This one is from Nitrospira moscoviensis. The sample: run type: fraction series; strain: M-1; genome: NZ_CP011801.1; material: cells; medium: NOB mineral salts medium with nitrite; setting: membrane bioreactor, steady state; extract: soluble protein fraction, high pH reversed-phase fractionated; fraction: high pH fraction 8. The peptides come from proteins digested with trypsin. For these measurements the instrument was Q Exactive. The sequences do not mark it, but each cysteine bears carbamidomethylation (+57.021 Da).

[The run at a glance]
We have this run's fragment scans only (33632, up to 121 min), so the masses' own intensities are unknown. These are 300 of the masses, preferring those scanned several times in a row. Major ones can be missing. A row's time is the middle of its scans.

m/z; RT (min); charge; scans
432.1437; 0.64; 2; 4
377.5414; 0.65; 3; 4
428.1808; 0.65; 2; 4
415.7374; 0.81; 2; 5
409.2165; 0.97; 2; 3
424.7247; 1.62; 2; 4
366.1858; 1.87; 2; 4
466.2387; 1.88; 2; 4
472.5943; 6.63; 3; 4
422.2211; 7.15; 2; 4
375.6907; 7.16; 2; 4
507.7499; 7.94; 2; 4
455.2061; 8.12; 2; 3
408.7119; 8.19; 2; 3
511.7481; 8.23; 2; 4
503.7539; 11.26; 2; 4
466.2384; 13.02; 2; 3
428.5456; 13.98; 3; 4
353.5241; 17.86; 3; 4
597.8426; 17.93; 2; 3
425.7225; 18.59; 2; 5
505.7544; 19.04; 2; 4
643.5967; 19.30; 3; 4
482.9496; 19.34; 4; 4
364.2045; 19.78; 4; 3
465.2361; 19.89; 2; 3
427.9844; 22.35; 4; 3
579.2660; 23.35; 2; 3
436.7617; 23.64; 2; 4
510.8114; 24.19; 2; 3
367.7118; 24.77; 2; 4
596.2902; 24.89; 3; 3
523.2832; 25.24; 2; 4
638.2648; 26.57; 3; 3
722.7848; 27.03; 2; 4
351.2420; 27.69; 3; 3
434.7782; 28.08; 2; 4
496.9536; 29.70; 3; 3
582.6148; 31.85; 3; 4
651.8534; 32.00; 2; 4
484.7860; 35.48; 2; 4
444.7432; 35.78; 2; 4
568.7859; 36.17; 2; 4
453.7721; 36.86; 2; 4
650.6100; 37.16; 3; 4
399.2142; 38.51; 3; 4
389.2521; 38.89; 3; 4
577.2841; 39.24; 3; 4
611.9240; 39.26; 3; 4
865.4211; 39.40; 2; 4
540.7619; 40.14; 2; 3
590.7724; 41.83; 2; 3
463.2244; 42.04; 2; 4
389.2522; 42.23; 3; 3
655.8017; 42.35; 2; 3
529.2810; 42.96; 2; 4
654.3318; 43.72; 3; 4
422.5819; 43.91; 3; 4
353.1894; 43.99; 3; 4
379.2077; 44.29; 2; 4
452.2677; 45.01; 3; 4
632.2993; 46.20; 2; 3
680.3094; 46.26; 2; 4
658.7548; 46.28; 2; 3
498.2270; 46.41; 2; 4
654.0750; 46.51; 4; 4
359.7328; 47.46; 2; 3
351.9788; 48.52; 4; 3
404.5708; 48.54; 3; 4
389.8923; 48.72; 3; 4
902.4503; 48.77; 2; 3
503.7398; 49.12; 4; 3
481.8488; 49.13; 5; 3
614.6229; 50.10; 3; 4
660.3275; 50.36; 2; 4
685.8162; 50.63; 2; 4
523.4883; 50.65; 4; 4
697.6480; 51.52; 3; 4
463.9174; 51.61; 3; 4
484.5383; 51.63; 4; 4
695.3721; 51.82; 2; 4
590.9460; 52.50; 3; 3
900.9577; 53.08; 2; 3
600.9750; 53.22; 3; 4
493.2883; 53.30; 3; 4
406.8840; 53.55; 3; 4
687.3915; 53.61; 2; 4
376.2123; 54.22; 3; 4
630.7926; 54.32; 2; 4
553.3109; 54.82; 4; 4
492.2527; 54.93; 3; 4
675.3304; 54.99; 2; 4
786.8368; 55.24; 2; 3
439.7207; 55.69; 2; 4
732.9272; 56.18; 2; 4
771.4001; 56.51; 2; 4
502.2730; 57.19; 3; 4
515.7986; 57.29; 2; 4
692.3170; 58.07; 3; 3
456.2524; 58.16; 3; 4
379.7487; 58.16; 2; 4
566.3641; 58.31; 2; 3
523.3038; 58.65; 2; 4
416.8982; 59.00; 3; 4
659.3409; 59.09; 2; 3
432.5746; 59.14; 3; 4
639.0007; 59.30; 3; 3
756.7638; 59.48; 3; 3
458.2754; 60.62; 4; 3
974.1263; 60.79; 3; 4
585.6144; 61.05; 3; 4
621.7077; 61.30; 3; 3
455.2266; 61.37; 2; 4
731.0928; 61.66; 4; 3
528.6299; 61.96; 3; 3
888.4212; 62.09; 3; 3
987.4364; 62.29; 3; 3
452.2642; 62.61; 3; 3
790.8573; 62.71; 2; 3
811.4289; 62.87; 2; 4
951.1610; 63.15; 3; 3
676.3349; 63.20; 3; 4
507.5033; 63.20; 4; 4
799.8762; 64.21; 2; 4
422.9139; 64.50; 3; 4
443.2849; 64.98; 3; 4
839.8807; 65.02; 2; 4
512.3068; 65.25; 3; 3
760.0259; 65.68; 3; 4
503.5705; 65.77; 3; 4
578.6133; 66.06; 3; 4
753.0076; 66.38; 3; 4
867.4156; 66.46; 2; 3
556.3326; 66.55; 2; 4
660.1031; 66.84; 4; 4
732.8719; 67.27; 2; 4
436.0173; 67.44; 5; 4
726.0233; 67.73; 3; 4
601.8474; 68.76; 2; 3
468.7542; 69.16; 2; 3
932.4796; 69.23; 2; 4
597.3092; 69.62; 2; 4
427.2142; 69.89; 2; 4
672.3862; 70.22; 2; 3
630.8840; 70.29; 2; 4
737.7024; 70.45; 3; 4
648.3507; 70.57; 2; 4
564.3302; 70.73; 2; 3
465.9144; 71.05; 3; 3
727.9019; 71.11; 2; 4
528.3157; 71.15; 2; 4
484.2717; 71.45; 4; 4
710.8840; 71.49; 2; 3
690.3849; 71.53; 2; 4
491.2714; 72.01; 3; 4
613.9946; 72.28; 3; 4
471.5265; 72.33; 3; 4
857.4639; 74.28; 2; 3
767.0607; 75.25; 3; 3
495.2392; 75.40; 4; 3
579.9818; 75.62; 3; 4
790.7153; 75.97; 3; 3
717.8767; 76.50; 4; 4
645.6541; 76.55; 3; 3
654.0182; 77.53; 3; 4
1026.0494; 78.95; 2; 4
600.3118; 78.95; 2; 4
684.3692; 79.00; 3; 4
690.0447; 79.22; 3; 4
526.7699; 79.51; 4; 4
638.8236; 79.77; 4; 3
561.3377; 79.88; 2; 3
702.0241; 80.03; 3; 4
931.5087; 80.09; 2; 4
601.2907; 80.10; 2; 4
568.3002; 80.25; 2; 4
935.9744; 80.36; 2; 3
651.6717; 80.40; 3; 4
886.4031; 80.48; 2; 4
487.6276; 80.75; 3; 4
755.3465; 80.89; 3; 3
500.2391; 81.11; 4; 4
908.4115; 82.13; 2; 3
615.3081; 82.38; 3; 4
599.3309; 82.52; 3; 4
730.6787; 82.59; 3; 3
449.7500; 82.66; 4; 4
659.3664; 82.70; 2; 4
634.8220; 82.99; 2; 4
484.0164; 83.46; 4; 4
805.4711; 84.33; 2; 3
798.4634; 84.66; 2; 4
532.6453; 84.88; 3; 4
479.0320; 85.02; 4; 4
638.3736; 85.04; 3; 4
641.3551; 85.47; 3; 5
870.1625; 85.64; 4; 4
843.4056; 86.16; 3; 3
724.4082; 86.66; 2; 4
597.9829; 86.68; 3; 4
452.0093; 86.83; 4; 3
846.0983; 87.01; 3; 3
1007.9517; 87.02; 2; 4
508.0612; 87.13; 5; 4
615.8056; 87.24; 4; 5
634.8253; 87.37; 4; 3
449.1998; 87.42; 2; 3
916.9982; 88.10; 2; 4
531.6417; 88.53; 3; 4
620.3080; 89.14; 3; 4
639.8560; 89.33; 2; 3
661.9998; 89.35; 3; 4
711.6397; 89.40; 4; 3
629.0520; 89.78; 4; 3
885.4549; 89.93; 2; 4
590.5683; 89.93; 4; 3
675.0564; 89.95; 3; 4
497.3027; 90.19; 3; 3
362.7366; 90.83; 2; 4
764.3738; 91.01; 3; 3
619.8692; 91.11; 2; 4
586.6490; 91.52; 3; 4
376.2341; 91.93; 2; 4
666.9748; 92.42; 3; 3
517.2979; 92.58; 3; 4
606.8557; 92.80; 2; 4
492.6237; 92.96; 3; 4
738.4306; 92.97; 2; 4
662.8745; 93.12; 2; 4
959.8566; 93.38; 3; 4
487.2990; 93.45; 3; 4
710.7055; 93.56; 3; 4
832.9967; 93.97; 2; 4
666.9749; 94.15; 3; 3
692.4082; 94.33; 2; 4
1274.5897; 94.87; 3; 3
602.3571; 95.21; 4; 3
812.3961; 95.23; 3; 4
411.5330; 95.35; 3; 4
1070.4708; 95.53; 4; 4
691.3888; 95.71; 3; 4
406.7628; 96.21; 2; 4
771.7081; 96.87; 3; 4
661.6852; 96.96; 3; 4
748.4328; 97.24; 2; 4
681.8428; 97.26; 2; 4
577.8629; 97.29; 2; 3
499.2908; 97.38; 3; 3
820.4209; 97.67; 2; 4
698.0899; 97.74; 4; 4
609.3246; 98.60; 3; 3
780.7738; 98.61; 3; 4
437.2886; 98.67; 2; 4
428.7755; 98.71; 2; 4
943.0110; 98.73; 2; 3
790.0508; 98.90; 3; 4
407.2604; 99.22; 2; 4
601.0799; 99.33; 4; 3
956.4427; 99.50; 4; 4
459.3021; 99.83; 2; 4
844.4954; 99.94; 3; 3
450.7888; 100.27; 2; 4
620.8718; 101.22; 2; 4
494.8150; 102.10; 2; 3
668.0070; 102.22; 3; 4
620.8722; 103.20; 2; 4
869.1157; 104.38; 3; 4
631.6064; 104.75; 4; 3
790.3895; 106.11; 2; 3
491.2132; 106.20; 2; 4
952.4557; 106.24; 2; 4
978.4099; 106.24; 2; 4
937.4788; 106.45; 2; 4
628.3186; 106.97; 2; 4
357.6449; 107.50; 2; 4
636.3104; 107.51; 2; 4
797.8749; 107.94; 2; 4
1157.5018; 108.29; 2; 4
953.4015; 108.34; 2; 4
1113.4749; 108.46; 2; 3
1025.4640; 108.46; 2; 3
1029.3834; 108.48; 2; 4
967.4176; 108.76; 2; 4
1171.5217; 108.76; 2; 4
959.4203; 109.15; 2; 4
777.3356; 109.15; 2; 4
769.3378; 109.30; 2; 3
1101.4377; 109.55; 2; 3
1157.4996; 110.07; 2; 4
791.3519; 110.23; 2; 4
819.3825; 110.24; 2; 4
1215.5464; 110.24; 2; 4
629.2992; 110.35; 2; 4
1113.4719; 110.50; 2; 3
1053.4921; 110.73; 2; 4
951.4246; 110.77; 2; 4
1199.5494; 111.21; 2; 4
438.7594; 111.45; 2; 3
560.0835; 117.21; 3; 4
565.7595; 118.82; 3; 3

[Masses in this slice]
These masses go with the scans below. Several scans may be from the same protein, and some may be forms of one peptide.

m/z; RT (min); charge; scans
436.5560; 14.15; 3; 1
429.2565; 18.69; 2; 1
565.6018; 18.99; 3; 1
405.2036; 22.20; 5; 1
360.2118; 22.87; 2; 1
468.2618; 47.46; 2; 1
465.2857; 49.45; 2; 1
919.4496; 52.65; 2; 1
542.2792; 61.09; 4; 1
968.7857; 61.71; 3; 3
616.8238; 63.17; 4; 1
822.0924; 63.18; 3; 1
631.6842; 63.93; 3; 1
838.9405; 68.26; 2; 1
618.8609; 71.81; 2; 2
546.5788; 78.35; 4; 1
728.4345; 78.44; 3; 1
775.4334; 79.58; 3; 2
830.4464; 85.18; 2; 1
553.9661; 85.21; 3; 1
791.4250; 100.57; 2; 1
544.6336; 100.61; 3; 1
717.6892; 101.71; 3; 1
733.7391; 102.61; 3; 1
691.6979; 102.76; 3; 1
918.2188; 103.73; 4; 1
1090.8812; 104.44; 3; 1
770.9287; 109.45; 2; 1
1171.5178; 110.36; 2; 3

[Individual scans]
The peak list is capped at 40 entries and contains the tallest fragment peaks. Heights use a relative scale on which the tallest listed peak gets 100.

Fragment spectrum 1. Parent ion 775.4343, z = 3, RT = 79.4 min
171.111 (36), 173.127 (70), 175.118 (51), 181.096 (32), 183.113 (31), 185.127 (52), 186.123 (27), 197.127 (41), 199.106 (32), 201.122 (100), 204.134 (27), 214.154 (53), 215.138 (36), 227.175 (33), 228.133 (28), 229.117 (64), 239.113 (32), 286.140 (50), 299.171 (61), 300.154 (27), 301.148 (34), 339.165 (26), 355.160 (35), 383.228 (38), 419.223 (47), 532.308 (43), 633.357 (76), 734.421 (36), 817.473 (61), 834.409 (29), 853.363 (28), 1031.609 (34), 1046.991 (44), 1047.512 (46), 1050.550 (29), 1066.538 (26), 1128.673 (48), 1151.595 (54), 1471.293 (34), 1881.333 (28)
Sequence: QIDVKPAADGSLPTLAITLTNGK picked at isotope +1, probability 90%
Source protein: Uncharacterized protein (NITMOv2_0909, A0A0K2G8Q7)
Annotated peaks: 186.12 (y2-H2O) | 204.13 (y2) | 214.15 (a2) | 301.15 (y3-NH3) | 339.17 (b3-H2O) | 355.16 (internal PAAD) | 383.23 (internal PTLA) | 419.22 (y4) | 532.31 (y5) | 633.36 (y6) | 734.42 (b7-H2O) | 817.47 (y8) | 1031.61 (y10)

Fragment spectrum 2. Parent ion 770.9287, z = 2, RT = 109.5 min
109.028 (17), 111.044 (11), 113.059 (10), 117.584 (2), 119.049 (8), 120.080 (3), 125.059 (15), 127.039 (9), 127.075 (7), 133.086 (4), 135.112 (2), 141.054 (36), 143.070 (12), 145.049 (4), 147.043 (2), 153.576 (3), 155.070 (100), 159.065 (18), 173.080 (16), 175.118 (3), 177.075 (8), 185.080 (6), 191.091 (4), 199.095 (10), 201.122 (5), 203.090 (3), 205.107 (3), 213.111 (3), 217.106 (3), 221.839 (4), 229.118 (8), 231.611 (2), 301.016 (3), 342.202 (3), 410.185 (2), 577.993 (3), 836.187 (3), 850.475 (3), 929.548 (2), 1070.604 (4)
Sequence: DLLELVEDVLLNR, probability 90%
Source protein: Methionine synthase (metH, A0A0K2GCU2)
Annotated peaks: 175.12 (y1) | 201.12 (a2) | 229.12 (b2) | 342.20 (b3) | 1070.60 (y9)

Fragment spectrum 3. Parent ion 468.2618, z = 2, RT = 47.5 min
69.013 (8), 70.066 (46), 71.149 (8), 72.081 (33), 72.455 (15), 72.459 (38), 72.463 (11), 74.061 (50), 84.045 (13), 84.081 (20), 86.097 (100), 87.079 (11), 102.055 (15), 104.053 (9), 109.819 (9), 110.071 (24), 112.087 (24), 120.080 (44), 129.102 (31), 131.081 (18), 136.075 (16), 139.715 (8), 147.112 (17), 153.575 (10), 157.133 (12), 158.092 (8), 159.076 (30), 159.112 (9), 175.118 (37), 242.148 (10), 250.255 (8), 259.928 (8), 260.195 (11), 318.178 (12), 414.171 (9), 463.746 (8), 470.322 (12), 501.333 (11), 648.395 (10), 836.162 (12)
Sequence: TGEFGLAIK, probability 98%
Source protein: Uncharacterized protein (NITMOv2_0909, A0A0K2G8Q7)
Annotated peaks: 74.06 (a1) | 84.05 (immonium E-H2O) | 84.08 (immonium K-NH3) | 86.10 (immonium L/I) | 102.06 (immonium E) | 120.08 (immonium F) | 129.10 (y1-H2O) | 131.08 (a2) | 147.11 (y1) | 159.08 (b2) | 242.15 (internal GLA) | 260.20 (y2) | 501.33 (y5)

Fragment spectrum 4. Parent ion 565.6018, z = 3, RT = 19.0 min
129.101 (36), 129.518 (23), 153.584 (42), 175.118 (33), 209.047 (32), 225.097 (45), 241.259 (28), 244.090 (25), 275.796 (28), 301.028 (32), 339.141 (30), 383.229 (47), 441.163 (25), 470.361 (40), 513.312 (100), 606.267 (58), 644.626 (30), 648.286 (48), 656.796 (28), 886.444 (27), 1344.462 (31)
Sequence: KAEADSHEASAGGTPPVA, probability 60%
Source protein: Uncharacterized protein (NITMOv2_3648, A0A0K2GGF6), if the peptide is right
Annotated peaks: 383.23 (y4) | 606.27 (b13²⁺) | 648.29 (y14²⁺) | 656.80 (b14²⁺)

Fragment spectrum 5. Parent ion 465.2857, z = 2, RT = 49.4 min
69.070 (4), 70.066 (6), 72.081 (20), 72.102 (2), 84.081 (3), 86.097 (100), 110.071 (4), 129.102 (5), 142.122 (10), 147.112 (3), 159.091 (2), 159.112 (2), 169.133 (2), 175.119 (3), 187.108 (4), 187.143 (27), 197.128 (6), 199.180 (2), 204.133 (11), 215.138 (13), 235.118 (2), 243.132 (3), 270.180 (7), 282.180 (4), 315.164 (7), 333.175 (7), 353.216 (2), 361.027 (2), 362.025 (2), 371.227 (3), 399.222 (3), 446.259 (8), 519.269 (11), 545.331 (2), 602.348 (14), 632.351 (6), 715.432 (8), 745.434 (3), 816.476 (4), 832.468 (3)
Sequence: ITIGVLEGK, probability 99%
Source protein: Multifunctional fusion protein (rplJL, A0A0K2G9H7)
Annotated peaks: 72.08 (immonium V) | 84.08 (immonium K-NH3) | 86.10 (immonium L/I) | 129.10 (y1-H2O) | 147.11 (y1) | 187.11 (y2-NH3) | 187.14 (a2) | 197.13 (b2-H2O) | 204.13 (y2) | 215.14 (b2) | 243.13 (internal LE) | 270.18 (internal IGV) | 315.16 (y3-H2O) | 333.18 (y3) | 371.23 (internal TIGV) | 399.22 (internal GVLE) | 446.26 (y4) | 545.33 (y5) | 602.35 (y6) | 715.43 (y7) | 816.48 (y8)
Another precursor seems to contribute: VSLIGVGMR/2 at m/z 466.27, with 175.12 (y1) | 519.27 (y5) | 632.35 (y6) | 745.43 (y7) | 832.47 (y8)

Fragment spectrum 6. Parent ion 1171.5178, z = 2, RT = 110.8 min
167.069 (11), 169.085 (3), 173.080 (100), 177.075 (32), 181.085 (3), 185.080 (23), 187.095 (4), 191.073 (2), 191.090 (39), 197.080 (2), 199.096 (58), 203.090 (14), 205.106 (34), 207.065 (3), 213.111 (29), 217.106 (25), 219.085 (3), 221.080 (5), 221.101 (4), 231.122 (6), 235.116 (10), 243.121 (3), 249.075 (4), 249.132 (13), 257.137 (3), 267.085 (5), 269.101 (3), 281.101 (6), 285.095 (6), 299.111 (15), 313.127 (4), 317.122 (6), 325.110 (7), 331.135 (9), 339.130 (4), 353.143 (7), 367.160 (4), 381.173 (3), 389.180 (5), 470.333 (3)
Sequence: none found

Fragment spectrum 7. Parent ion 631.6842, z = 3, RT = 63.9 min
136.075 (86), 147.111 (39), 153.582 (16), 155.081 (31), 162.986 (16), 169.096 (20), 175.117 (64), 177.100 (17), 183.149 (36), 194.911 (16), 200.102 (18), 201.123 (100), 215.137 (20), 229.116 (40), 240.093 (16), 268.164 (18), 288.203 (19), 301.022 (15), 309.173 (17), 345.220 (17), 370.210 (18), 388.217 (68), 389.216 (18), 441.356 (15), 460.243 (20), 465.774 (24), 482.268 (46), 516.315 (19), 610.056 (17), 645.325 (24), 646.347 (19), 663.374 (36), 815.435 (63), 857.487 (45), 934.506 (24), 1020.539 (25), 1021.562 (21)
Sequence: LRPDYIGFGPIFKPGSK picked at isotope +1, probability 99%
Source protein: Thiamine-phosphate synthase (thiE, A0A0K2GC15)
Annotated peaks: 136.08 (immonium Y) | 147.11 (y1) | 175.12 (b3-H2O²⁺) | 268.16 (internal GPI) | 370.21 (y4-H2O) | 388.22 (y4) | 465.77 (y9²⁺) | 482.27 (b4) | 516.32 (y5) | 645.33 (b5) | 646.35 (y6-NH3) | 663.37 (y6) | 815.44 (b7)

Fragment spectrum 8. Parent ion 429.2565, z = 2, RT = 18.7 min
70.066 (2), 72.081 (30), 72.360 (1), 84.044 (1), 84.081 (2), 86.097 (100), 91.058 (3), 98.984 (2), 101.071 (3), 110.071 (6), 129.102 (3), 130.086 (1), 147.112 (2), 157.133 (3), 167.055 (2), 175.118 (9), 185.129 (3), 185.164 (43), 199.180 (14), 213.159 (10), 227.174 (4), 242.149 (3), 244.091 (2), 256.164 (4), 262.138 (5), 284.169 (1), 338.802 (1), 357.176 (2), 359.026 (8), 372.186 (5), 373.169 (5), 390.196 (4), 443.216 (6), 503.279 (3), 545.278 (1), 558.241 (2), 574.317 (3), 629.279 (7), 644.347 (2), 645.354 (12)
Sequence: VIAAIQDK, probability 99%
Source protein: Multifunctional fusion protein (rplJL, A0A0K2G9H7)
Annotated peaks: 72.08 (immonium V) | 84.04 (immonium Q-NH3) | 84.08 (immonium K-NH3) | 86.10 (immonium L/I) | 101.07 (immonium Q) | 129.10 (y1-H2O) | 130.09 (y1-NH3) | 147.11 (y1) | 157.13 (internal IA-CO) | 185.13 (internal IA) | 185.16 (a2) | 213.16 (b2) | 242.15 (internal IQ) | 244.09 (internal QD) | 256.16 (internal IAA) | 262.14 (y2) | 357.18 (internal IQD) | 372.19 (y3-H2O) | 373.17 (y3-NH3) | 390.20 (y3) | 503.28 (y4) | 574.32 (y5) | 645.35 (y6)

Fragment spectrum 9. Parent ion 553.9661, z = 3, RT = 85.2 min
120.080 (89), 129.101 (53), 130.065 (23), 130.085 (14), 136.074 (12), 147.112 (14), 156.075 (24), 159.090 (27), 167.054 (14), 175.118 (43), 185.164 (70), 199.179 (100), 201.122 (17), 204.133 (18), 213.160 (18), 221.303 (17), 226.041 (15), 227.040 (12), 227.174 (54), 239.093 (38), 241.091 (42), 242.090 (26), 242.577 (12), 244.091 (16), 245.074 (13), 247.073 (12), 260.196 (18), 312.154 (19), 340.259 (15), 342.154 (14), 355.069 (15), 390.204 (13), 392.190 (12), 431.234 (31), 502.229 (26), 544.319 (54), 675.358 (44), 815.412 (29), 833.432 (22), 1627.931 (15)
Sequence: ILILDGAMGTMIQQR, probability 99%
Source protein: Methionine synthase (metH, A0A0K2GCU2)
Annotated peaks: 175.12 (y1) | 199.18 (a2) | 227.17 (b2) | 244.09 (internal DGA) | 340.26 (b3) | 431.23 (y3) | 544.32 (y4) | 675.36 (y5) | 815.41 (y7-H2O) | 833.43 (y7)

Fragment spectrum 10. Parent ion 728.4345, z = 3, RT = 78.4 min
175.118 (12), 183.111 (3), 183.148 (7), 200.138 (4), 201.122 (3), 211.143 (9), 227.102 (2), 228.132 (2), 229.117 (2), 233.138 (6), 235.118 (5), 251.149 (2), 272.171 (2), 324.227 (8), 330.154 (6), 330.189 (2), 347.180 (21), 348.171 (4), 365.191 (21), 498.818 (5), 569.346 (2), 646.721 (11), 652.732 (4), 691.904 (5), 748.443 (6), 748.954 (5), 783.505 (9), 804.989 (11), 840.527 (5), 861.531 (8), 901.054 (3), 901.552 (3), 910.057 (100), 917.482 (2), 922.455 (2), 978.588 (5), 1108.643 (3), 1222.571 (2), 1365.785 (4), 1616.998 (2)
Sequence: NLHPILISAVERPLIASALR, probability 90%
Source protein: DNA binding HTH domain-containing protein (NITMOv2_0331, A0A0K2G7C4)
Annotated peaks: 175.12 (y1) | 183.11 (internal IS-H2O) | 183.15 (internal PI-CO) | 200.14 (a2) | 201.12 (internal IS) | 211.14 (internal PI) | 228.13 (b2) | 229.12 (internal VE) | 235.12 (internal HP) | 251.15 (internal LH) | 324.23 (internal PIL) | 347.18 (b3-H2O) | 365.19 (b3) | 498.82 (y9²⁺) | 691.90 (y13²⁺) | 748.44 (y14²⁺) | 804.99 (y15²⁺) | 840.53 (y8) | 861.53 (y16²⁺) | 901.05 (y17-H2O²⁺) | 901.55 (y17-NH3²⁺) | 910.06 (y17²⁺) | 978.59 (y18²⁺) | 1108.64 (y10-NH3) | 1365.79 (y13-NH3)

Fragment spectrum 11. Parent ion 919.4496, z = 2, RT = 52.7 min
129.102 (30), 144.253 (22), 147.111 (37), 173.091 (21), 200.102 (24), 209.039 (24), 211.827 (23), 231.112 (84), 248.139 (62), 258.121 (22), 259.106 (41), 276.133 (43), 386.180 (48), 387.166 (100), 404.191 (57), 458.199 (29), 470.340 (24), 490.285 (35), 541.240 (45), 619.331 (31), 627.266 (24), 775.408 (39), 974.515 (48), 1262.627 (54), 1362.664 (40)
Sequence: QFQATATDAQGVETEIK picked at isotope +1, probability 99%
Source protein: Uncharacterized protein (NITMOv2_0909, A0A0K2G8Q7)
Annotated peaks: 129.10 (y1-H2O) | 147.11 (y1) | 173.09 (internal AT) | 200.10 (internal QA) | 248.14 (a2) | 258.12 (b2-H2O) | 259.11 (b2-NH3) | 276.13 (b2) | 386.18 (b3-H2O) | 387.17 (b3-NH3) | 404.19 (b3) | 458.20 (b4-NH3) | 490.29 (y4) | 619.33 (y5) | 775.41 (y7) | 974.52 (y9) | 1362.66 (y13)

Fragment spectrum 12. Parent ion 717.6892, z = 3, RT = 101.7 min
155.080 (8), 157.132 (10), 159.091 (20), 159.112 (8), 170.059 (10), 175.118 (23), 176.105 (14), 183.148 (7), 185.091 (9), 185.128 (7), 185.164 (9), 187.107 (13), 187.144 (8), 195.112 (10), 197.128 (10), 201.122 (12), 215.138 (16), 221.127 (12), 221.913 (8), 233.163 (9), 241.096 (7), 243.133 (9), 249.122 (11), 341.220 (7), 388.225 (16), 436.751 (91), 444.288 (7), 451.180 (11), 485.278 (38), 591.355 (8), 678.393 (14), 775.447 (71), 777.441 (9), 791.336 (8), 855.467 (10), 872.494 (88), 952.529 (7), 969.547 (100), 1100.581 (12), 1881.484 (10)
Sequence: FTSDWATLEMPPPSFLGVR, probability 99%
Source protein: Methionine synthase (metH, A0A0K2GCU2)
Annotated peaks: 159.09 (immonium W) | 175.12 (y1) | 185.09 (internal PS) | 187.14 (internal TL-CO) | 195.11 (internal PP) | 197.13 (internal TL-H2O) | 215.14 (internal TL) | 221.13 (a2) | 243.13 (internal LE) | 249.12 (b2) | 388.23 (y7²⁺) | 436.75 (y8²⁺) | 444.29 (y4) | 451.18 (b4) | 485.28 (y9²⁺) | 591.36 (y5) | 678.39 (y6) | 775.45 (y7) | 791.34 (b7-H2O) | 855.47 (y8-NH3) | 872.49 (y8) | 952.53 (y9-NH3) | 969.55 (y9) | 1100.58 (y10)

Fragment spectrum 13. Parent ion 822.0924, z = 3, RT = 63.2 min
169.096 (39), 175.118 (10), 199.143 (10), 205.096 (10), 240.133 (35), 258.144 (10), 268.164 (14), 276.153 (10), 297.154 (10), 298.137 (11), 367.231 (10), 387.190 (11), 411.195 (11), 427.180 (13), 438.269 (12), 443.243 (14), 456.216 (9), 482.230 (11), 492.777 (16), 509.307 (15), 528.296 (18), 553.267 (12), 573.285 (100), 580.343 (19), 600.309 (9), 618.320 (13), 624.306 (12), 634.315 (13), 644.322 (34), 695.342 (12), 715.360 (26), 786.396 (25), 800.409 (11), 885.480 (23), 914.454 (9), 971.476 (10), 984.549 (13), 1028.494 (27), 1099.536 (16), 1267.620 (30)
Sequence: FGVTAAAPVAVAAAPAAGGGAAAAPAEEK, probability 99%
Source protein: Multifunctional fusion protein (rplJL, A0A0K2G9H7)
Annotated peaks: 169.10 (internal AP) | 205.10 (b2) | 240.13 (internal AAP) | 258.14 (y2-H2O) | 268.16 (internal APV) | 276.15 (y2) | 297.15 (internal PAAG) | 298.14 (internal PAE) | 367.23 (internal PVAV) | 387.19 (y3-H2O) | 411.20 (internal PAAGGG) | 427.18 (internal PAEE) | 438.27 (internal PVAVA) | 509.31 (internal PVAVAA) | 573.29 (y5) | 600.31 (b7-H2O) | 618.32 (b7) | 634.32 (y15²⁺) | 644.32 (y6) | 715.36 (y7) | 786.40 (y8) | 885.48 (b10) | 914.45 (y10) | 971.48 (y11) | 984.55 (b11) | 1028.49 (y12) | 1099.54 (y13) | 1267.62 (y15)

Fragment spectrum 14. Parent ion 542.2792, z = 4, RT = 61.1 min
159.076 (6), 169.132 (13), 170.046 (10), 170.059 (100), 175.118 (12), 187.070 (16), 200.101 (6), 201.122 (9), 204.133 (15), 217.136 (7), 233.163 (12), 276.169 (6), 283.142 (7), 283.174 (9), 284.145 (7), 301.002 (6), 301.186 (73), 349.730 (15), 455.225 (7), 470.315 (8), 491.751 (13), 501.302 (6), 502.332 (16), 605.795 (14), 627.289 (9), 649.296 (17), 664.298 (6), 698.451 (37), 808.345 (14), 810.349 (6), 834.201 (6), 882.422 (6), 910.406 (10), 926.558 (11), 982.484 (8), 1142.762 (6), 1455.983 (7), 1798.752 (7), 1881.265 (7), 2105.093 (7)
Sequence: GSFKGESDFGEVDLPVGGLKK, probability 60%
Source protein: Uncharacterized protein (NITMOv2_0909, A0A0K2G8Q7), if the peptide is right
Annotated peaks: 349.73 (y7²⁺) | 502.33 (y5) | 698.45 (y7) | 808.35 (b8) | 926.56 (y9)

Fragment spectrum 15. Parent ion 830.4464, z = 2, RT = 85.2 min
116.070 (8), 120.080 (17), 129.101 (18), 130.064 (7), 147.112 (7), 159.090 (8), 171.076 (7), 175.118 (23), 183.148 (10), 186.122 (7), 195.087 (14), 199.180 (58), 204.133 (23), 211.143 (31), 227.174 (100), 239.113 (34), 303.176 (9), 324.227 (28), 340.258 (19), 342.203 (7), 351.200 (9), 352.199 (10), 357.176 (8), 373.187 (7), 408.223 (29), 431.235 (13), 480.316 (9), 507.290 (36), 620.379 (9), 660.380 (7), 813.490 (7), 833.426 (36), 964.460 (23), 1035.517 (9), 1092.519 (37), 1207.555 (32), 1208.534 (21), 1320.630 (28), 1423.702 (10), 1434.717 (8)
Same neutral mass as scan 9, at another charge and at about the same time. The peaks in common include that scan's b2, b3, y1, y3 and y7.
Sequence: ILILDGAMGTMIQQR, probability 99%
Source protein: Methionine synthase (metH, A0A0K2GCU2)
Annotated peaks: 175.12 (y1) | 199.18 (a2) | 227.17 (b2) | 303.18 (y2) | 340.26 (b3) | 342.20 (internal ILD) | 357.18 (internal LDGA) | 373.19 (internal MIQ) | 431.24 (y3) | 833.43 (y7) | 964.46 (y8) | 1035.52 (y9) | 1092.52 (y10) | 1207.56 (y11) | 1320.63 (y12)

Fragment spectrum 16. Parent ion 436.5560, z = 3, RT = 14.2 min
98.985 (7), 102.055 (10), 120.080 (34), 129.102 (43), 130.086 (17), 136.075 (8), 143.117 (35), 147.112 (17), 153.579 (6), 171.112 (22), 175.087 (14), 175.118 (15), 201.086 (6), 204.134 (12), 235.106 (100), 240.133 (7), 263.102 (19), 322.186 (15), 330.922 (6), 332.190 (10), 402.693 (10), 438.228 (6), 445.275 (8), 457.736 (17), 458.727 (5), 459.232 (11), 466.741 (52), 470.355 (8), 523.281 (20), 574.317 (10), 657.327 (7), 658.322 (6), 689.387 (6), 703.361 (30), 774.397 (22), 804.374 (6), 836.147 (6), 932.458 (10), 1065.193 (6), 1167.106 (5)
Sequence: DFIGGEKREEK, probability 99%
Source protein: Multifunctional fusion protein (rplJL, A0A0K2G9H7)
Annotated peaks: 102.06 (immonium E) | 120.08 (immonium F) | 129.10 (y1-H2O) | 130.09 (y1-NH3) | 147.11 (y1) | 235.11 (a2) | 263.10 (b2) | 438.23 (y7²⁺) | 457.74 (y8-H2O²⁺) | 466.74 (y8²⁺) | 523.28 (y9²⁺) | 689.39 (y5)
Another precursor seems to contribute: VAEELGAGK/2 at m/z 437.23, with 171.11 (b2) | 204.13 (y2) | 332.19 (y4) | 445.28 (y5) | 574.32 (y6) | 703.36 (y7) | 774.40 (y8)

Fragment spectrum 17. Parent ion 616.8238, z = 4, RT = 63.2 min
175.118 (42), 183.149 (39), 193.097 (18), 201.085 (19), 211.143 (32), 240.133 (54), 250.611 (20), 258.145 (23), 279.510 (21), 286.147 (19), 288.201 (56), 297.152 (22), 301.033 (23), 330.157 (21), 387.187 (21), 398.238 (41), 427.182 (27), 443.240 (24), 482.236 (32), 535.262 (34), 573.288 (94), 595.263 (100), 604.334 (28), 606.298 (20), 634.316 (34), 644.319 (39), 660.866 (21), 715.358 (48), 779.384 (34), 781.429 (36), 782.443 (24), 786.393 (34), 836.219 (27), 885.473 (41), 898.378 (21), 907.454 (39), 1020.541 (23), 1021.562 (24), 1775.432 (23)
The same neutral mass as scan 13, in a different charge state and at about the same time. The peaks in common include that scan's b10, y5, y6, y7, y8 and y15²⁺.
Sequence: FGVTAAAPVAVAAAPAAGGGAAAAPAEEK, probability 60%
Source protein: Multifunctional fusion protein (rplJL, A0A0K2G9H7), if the peptide is right
Annotated peaks: 240.13 (internal AAP) | 258.15 (y2-H2O) | 297.15 (internal PAAG) | 387.19 (y3-H2O) | 427.18 (internal PAEE) | 573.29 (y5) | 634.32 (y15²⁺) | 644.32 (y6) | 715.36 (y7) | 786.39 (y8) | 885.47 (b10)

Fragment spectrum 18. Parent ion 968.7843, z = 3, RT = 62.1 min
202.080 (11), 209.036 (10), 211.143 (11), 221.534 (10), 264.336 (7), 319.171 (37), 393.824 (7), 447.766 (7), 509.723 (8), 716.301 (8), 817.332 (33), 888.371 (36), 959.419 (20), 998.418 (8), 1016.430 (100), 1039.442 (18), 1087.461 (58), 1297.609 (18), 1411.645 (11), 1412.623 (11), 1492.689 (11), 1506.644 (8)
Sequence: not identified

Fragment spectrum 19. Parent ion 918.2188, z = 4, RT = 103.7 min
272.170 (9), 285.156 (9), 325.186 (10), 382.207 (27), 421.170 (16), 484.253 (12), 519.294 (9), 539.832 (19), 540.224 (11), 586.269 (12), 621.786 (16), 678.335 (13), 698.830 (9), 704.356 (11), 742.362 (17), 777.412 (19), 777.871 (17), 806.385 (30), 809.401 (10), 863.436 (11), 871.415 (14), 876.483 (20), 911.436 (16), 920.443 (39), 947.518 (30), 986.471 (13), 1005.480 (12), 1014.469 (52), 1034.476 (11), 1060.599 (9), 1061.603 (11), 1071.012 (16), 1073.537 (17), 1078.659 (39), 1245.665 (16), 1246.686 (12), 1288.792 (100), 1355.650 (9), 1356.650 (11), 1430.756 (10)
Sequence: EAMHAAFLYHAIQAGLDMGIVNAGQLAVYEQIPK, probability 99%
Source protein: Methionine synthase (metH, A0A0K2GCU2)
Annotated peaks: 285.16 (internal VNA) | 421.17 (internal YEQ) | 540.22 (b5) | 586.27 (b10²⁺) | 621.79 (b11²⁺) | 678.34 (b12²⁺) | 742.36 (b13²⁺) | 777.41 (y6) | 777.87 (b14²⁺) | 806.39 (b15²⁺) | 871.42 (b8) | 876.48 (y7) | 911.44 (b17-H2O²⁺) | 920.44 (b17²⁺) | 947.52 (y8) | 1005.48 (b19-H2O²⁺) | 1014.47 (b19²⁺) | 1034.48 (b9) | 1060.60 (y9) | 1061.60 (y9+i) | 1071.01 (b20²⁺) | 1245.67 (y11) | 1355.65 (b12) | 1356.65 (b12+i) | 1430.76 (y13)

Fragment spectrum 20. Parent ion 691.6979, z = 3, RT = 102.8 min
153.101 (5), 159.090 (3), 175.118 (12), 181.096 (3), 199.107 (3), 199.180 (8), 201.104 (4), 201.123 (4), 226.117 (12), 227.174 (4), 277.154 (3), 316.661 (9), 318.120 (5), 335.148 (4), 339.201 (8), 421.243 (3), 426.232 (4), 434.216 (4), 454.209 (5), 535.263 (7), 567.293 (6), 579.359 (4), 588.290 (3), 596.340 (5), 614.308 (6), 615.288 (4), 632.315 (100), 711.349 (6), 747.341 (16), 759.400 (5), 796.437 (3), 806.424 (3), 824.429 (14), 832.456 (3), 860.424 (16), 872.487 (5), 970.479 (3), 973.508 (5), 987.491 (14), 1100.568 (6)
Sequence: PMPQLSGLYLILDPTVCR, probability 99%
Source protein: Thiamine-phosphate synthase (thiE, A0A0K2GC15)
Annotated peaks: 175.12 (y1) | 181.10 (internal PT-H2O) | 199.11 (internal PT) | 199.18 (internal LI-CO) | 201.10 (a2) | 201.12 (internal LS) | 226.12 (internal PQ) | 227.17 (internal LI) | 277.15 (internal LY) | 316.66 (y5²⁺) | 318.12 (y2-NH3) | 335.15 (y2) | 339.20 (internal PQL) | 426.23 (internal PQLS) | 434.22 (y3) | 454.21 (b4) | 535.26 (y4) | 567.29 (b5) | 596.34 (internal PQLSGL) | 614.31 (y5-H2O) | 615.29 (y5-NH3) | 632.32 (y5) | 711.35 (b7) | 747.34 (y6) | 796.44 (a8) | 806.42 (b8-H2O) | 824.43 (b8) | 860.42 (y7) | 973.51 (y8) | 987.49 (b9) | 1100.57 (b10)

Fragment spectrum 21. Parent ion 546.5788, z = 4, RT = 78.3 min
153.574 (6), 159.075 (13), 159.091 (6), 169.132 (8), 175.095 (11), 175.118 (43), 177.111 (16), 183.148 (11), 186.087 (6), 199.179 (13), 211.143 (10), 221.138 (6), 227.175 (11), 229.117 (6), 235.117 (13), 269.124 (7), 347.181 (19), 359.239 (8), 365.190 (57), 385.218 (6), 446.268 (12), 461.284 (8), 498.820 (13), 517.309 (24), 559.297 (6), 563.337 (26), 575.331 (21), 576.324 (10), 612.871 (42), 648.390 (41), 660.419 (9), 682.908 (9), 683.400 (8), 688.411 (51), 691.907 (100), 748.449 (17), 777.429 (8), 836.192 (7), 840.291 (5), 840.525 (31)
Same neutral mass as scan 10, in a different charge state and at about the same time. Shared peaks include that scan's b3, y1, y8, y9²⁺, y13²⁺ and y14²⁺.
Sequence: NLHPILISAVERPLIASALR, probability 99%
Source protein: DNA binding HTH domain-containing protein (NITMOv2_0331, A0A0K2G7C4)
Annotated peaks: 159.08 (internal SA) | 175.12 (y1) | 183.15 (internal PI-CO) | 199.18 (internal IL-CO) | 211.14 (internal PI) | 227.18 (internal IL) | 229.12 (internal VE) | 235.12 (internal HP) | 347.18 (b3-H2O) | 359.24 (y3) | 365.19 (b3) | 385.22 (internal VER) | 446.27 (y4) | 461.28 (internal LHPI) | 498.82 (y9²⁺) | 517.31 (y5) | 563.34 (y10²⁺) | 575.33 (b5) | 612.87 (y11²⁺) | 648.39 (y12²⁺) | 660.42 (a6) | 682.91 (y13-H2O²⁺) | 683.40 (y13-NH3²⁺) | 688.41 (b6) | 691.91 (y13²⁺) | 748.45 (y14²⁺) | 840.53 (y8)

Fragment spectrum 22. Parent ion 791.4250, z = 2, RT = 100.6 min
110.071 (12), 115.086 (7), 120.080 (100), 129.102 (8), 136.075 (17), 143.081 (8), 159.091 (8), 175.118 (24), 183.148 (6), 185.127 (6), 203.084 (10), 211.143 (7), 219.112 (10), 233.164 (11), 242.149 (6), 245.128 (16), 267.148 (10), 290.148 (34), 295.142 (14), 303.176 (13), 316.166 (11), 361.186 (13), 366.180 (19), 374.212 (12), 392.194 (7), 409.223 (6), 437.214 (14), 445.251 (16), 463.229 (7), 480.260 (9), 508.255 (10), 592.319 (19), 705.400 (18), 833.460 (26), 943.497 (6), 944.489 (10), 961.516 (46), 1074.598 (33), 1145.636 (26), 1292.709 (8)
Sequence: AAFFAIQQLFAAGAR, probability 99%
Source protein: Methionine synthase (metH, A0A0K2GCU2)
Annotated peaks: 115.09 (a2) | 120.08 (immonium F) | 143.08 (b2) | 175.12 (y1) | 185.13 (internal AI) | 219.11 (internal AF) | 242.15 (internal IQ) | 267.15 (internal FF-CO) | 290.15 (b3) | 295.14 (internal FF) | 303.18 (y3) | 366.18 (internal AFF) | 374.21 (y4) | 409.22 (a4) | 437.21 (b4) | 445.25 (y5) | 480.26 (a5) | 508.26 (b5) | 592.32 (y6) | 705.40 (y7) | 833.46 (y8) | 944.49 (y9-NH3) | 961.52 (y9) | 1074.60 (y10) | 1145.64 (y11) | 1292.71 (y12)

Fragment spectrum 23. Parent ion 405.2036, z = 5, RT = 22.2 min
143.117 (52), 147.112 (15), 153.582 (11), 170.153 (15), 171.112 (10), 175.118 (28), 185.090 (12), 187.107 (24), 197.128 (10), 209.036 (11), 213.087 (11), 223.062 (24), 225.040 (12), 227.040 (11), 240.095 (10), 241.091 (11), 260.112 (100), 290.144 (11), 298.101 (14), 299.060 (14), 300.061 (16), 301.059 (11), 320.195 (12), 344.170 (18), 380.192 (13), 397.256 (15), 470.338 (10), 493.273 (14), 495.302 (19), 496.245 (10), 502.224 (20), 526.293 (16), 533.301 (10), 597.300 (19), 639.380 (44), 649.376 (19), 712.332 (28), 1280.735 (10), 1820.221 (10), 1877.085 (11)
Sequence: GIRPAPGYPACPDHTEKR, probability 90%
Source protein: Methionine synthase (metH, A0A0K2GCU2)
Annotated peaks: 143.12 (a2) | 171.11 (b2) | 175.12 (y1) | 495.30 (b5) | 533.30 (y4) | 649.38 (b7)

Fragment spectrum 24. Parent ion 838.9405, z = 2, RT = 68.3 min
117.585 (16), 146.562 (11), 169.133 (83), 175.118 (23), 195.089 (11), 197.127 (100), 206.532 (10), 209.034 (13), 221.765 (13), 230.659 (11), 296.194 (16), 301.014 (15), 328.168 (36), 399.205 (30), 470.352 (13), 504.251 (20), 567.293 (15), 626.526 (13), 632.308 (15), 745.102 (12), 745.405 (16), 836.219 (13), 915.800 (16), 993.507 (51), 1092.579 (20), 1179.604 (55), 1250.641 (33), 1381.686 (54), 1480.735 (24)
Sequence: VPVMASVTFIQAGSNR, probability 99%
Source protein: Methionine synthase (metH, A0A0K2GCU2)
Annotated peaks: 169.13 (a2) | 175.12 (y1) | 197.13 (b2) | 296.19 (b3) | 328.17 (internal PVM) | 399.21 (internal PVMA) | 504.25 (y5) | 567.29 (b6-H2O) | 632.31 (y6) | 993.51 (y9) | 1092.58 (y10) | 1179.60 (y11) | 1250.64 (y12) | 1381.69 (y13) | 1480.74 (y14)

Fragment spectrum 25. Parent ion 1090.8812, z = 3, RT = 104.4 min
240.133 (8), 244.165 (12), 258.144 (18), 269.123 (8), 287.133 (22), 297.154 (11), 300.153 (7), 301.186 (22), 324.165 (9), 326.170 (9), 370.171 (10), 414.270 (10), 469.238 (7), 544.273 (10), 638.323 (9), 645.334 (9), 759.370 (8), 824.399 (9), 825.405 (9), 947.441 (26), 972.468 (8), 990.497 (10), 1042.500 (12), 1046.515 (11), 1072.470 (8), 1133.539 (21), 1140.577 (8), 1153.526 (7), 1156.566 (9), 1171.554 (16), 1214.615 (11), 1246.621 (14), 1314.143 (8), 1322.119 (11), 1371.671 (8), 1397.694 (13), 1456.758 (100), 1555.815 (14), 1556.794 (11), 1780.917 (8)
Sequence: GVTGQTVEAFWNSISHVPLLSVGMNCALGPK picked at isotope +1, probability 98%
Source protein: Methionine synthase (metH, A0A0K2GCU2)
Annotated peaks: 240.13 (b3-H2O) | 244.17 (y2) | 258.14 (b3) | 269.12 (internal TGQ-H2O) | 287.13 (internal TGQ) | 297.15 (b4-H2O) | 300.15 (internal VEA) | 301.19 (y3) | 324.17 (internal SHV) | 414.27 (y4) | 544.27 (b6) | 645.33 (y6) | 759.37 (y7) | 825.41 (b9-H2O) | 947.44 (y9) | 972.47 (b10-H2O) | 990.50 (b10) | 1046.52 (y10) | 1133.54 (y11) | 1140.58 (y21²⁺) | 1246.62 (y12) | 1314.14 (y24²⁺) | 1456.76 (y14) | 1555.82 (y15)

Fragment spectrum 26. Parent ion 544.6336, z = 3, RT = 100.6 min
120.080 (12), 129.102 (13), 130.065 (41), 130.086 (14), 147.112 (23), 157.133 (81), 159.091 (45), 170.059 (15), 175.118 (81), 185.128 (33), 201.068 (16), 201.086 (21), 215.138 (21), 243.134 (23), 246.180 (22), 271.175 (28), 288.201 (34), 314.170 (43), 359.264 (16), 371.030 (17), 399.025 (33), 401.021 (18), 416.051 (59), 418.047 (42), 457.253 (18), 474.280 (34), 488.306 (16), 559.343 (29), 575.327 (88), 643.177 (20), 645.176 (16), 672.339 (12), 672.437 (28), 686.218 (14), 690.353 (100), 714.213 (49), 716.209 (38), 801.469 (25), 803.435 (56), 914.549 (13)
Sequence: AIESMSVLELAELVK, probability 99%
Source protein: Multifunctional fusion protein (rplJL, A0A0K2G9H7)
Annotated peaks: 129.10 (y1-H2O) | 130.09 (y1-NH3) | 147.11 (y1) | 157.13 (a2) | 185.13 (b2) | 246.18 (y2) | 314.17 (b3) | 359.26 (y3) | 488.31 (y4) | 559.34 (y5) | 801.47 (y7) | 914.55 (y8)

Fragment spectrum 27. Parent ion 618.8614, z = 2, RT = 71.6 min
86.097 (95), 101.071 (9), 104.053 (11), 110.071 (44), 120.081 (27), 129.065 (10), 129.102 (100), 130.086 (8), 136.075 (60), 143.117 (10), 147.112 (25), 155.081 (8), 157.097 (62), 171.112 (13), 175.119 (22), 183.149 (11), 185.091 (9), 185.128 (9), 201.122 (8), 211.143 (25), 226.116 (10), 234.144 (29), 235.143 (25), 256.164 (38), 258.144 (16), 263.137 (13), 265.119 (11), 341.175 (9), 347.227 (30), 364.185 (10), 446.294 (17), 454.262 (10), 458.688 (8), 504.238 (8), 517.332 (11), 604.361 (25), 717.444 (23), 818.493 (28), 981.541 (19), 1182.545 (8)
Sequence: GVVYTLSAVLSK, probability 99%
Source protein: Multifunctional fusion protein (rplJL, A0A0K2G9H7)
Annotated peaks: 86.10 (immonium L/I) | 129.10 (a2) | 130.09 (y1-NH3) | 136.08 (immonium Y) | 143.12 (internal AV-CO) | 147.11 (y1) | 157.10 (b2) | 171.11 (internal AV) | 201.12 (internal LS) | 234.14 (y2) | 235.14 (internal VY-CO) | 256.16 (b3) | 258.14 (internal SAV) | 263.14 (internal VY) | 265.12 (internal YT) | 347.23 (y3) | 364.19 (internal VYT) | 446.29 (y4) | 517.33 (y5) | 604.36 (y6) | 717.44 (y7) | 818.49 (y8)

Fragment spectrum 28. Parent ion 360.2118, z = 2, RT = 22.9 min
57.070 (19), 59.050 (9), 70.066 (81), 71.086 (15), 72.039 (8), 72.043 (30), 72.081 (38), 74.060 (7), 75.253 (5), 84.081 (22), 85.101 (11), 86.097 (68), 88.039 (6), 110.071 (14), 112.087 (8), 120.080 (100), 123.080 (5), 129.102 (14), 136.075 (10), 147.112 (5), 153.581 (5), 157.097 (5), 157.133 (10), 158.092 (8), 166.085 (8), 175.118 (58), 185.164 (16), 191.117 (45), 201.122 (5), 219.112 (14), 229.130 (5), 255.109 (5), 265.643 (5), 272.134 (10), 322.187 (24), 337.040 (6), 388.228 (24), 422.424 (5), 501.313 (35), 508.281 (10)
Sequence: no confident match

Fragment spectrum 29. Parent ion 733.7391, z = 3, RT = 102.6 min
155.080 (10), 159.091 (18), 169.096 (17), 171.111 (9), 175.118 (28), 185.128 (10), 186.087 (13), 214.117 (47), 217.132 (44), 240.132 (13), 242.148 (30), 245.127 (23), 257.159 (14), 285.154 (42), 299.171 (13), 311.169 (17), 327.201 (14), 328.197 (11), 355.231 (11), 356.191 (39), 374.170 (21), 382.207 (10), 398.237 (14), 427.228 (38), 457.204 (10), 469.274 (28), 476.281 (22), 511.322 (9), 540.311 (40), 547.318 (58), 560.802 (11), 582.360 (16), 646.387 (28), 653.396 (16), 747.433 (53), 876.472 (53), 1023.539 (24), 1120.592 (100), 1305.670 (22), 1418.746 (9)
Sequence: AAAAAALLQLGQPFETVASTLR, probability 99%
Source protein: HEAT repeat domain-containing protein (NITMOv2_3656, A0A0K2GGG0)
Annotated peaks: 171.11 (internal LG) | 175.12 (y1) | 185.13 (internal AL) | 186.09 (internal GQ) | 214.12 (b3) | 217.13 (internal PF-CO) | 242.15 (internal LQ) | 245.13 (internal PF) | 257.16 (a4) | 285.15 (b4) | 299.17 (internal QLG) | 327.20 (internal AAAL) | 328.20 (a5) | 355.23 (internal LLQ) | 356.19 (b5) | 374.17 (internal PFE) | 427.23 (b6) | 476.28 (y4) | 540.31 (b7) | 547.32 (y5) | 560.80 (y10²⁺) | 646.39 (y6) | 653.40 (b8) | 747.43 (y7) | 876.47 (y8) | 1023.54 (y9) | 1120.59 (y10) | 1305.67 (y12) | 1418.75 (y13)

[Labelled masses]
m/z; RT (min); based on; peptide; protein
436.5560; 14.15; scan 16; DFIGGEKREEK; rplJL
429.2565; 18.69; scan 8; VIAAIQDK; rplJL
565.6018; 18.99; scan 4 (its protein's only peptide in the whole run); KAEADSHEASAGGTPPVA (uncertain); Uncharacterized protein (A0A0K2GGF6), if the peptide is right (rests on one peptide)
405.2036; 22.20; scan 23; GIRPAPGYPACPDHTEKR; metH
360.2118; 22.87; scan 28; unlabelled; -
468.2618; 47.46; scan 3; TGEFGLAIK; Uncharacterized protein (A0A0K2G8Q7)
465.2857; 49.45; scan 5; ITIGVLEGK; rplJL
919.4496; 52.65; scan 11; QFQATATDAQGVETEIK picked at isotope +1; Uncharacterized protein (A0A0K2G8Q7)
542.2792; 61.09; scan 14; GSFKGESDFGEVDLPVGGLKK (uncertain); Uncharacterized protein (A0A0K2G8Q7), if the peptide is right
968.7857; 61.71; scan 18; unlabelled; -
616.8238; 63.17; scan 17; FGVTAAAPVAVAAAPAAGGGAAAAPAEEK (uncertain); rplJL, if the peptide is right
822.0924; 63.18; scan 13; FGVTAAAPVAVAAAPAAGGGAAAAPAEEK; rplJL
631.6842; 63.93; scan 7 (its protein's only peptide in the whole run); LRPDYIGFGPIFKPGSK picked at isotope +1; thiE (rests on one peptide)
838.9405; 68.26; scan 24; VPVMASVTFIQAGSNR; metH
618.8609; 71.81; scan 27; GVVYTLSAVLSK; rplJL
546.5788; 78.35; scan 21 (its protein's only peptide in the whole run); NLHPILISAVERPLIASALR; DNA binding HTH domain-containing protein (A0A0K2G7C4) (rests on one peptide)
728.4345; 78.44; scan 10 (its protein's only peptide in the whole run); NLHPILISAVERPLIASALR; DNA binding HTH domain-containing protein (A0A0K2G7C4) (rests on one peptide)
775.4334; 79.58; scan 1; QIDVKPAADGSLPTLAITLTNGK picked at isotope +1; Uncharacterized protein (A0A0K2G8Q7)
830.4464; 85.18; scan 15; ILILDGAMGTMIQQR; metH
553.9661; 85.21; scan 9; ILILDGAMGTMIQQR; metH
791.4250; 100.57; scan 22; AAFFAIQQLFAAGAR; metH
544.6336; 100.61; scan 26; AIESMSVLELAELVK; rplJL
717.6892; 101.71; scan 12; FTSDWATLEMPPPSFLGVR; metH
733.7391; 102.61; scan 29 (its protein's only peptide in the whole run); AAAAAALLQLGQPFETVASTLR; HEAT repeat domain-containing protein (A0A0K2GGG0) (rests on one peptide)
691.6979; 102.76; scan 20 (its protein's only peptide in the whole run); PMPQLSGLYLILDPTVCR; thiE (rests on one peptide)
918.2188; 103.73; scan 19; EAMHAAFLYHAIQAGLDMGIVNAGQLAVYEQIPK; metH
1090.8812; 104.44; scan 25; GVTGQTVEAFWNSISHVPLLSVGMNCALGPK picked at isotope +1; metH
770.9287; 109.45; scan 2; DLLELVEDVLLNR; metH
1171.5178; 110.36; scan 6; unlabelled; -

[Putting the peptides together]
- Scans 1, 3 and 11: 3 peptides of Uncharacterized protein (NITMOv2_0909, A0A0K2G8Q7). These scans cover residues 36-52 and 93-124 of its 149 residues. Scan 14 may belong here too.
- Scans 2, 9, 12, 15, 19, 22, 23, 24 and 25: 8 peptides of Methionine synthase (metH, A0A0K2GCU2). These scans cover residues 17-31, 192-206, 208-254, 581-627, 917-935 and 1136-1153 of its 1232 residues.
- Scans 5, 8, 13, 16, 26 and 27: 6 peptides of Multifunctional fusion protein (rplJL, A0A0K2G9H7). These scans cover residues 96-106, 109-117, 150-161, 165-172, 194-208 and 214-242 of its 312 residues. Scan 17 may belong here too.
- Scans 7 and 20: 2 peptides of Thiamine-phosphate synthase (thiE, A0A0K2GC15). These scans cover residues 3-20 and 124-140 of its 213 residues.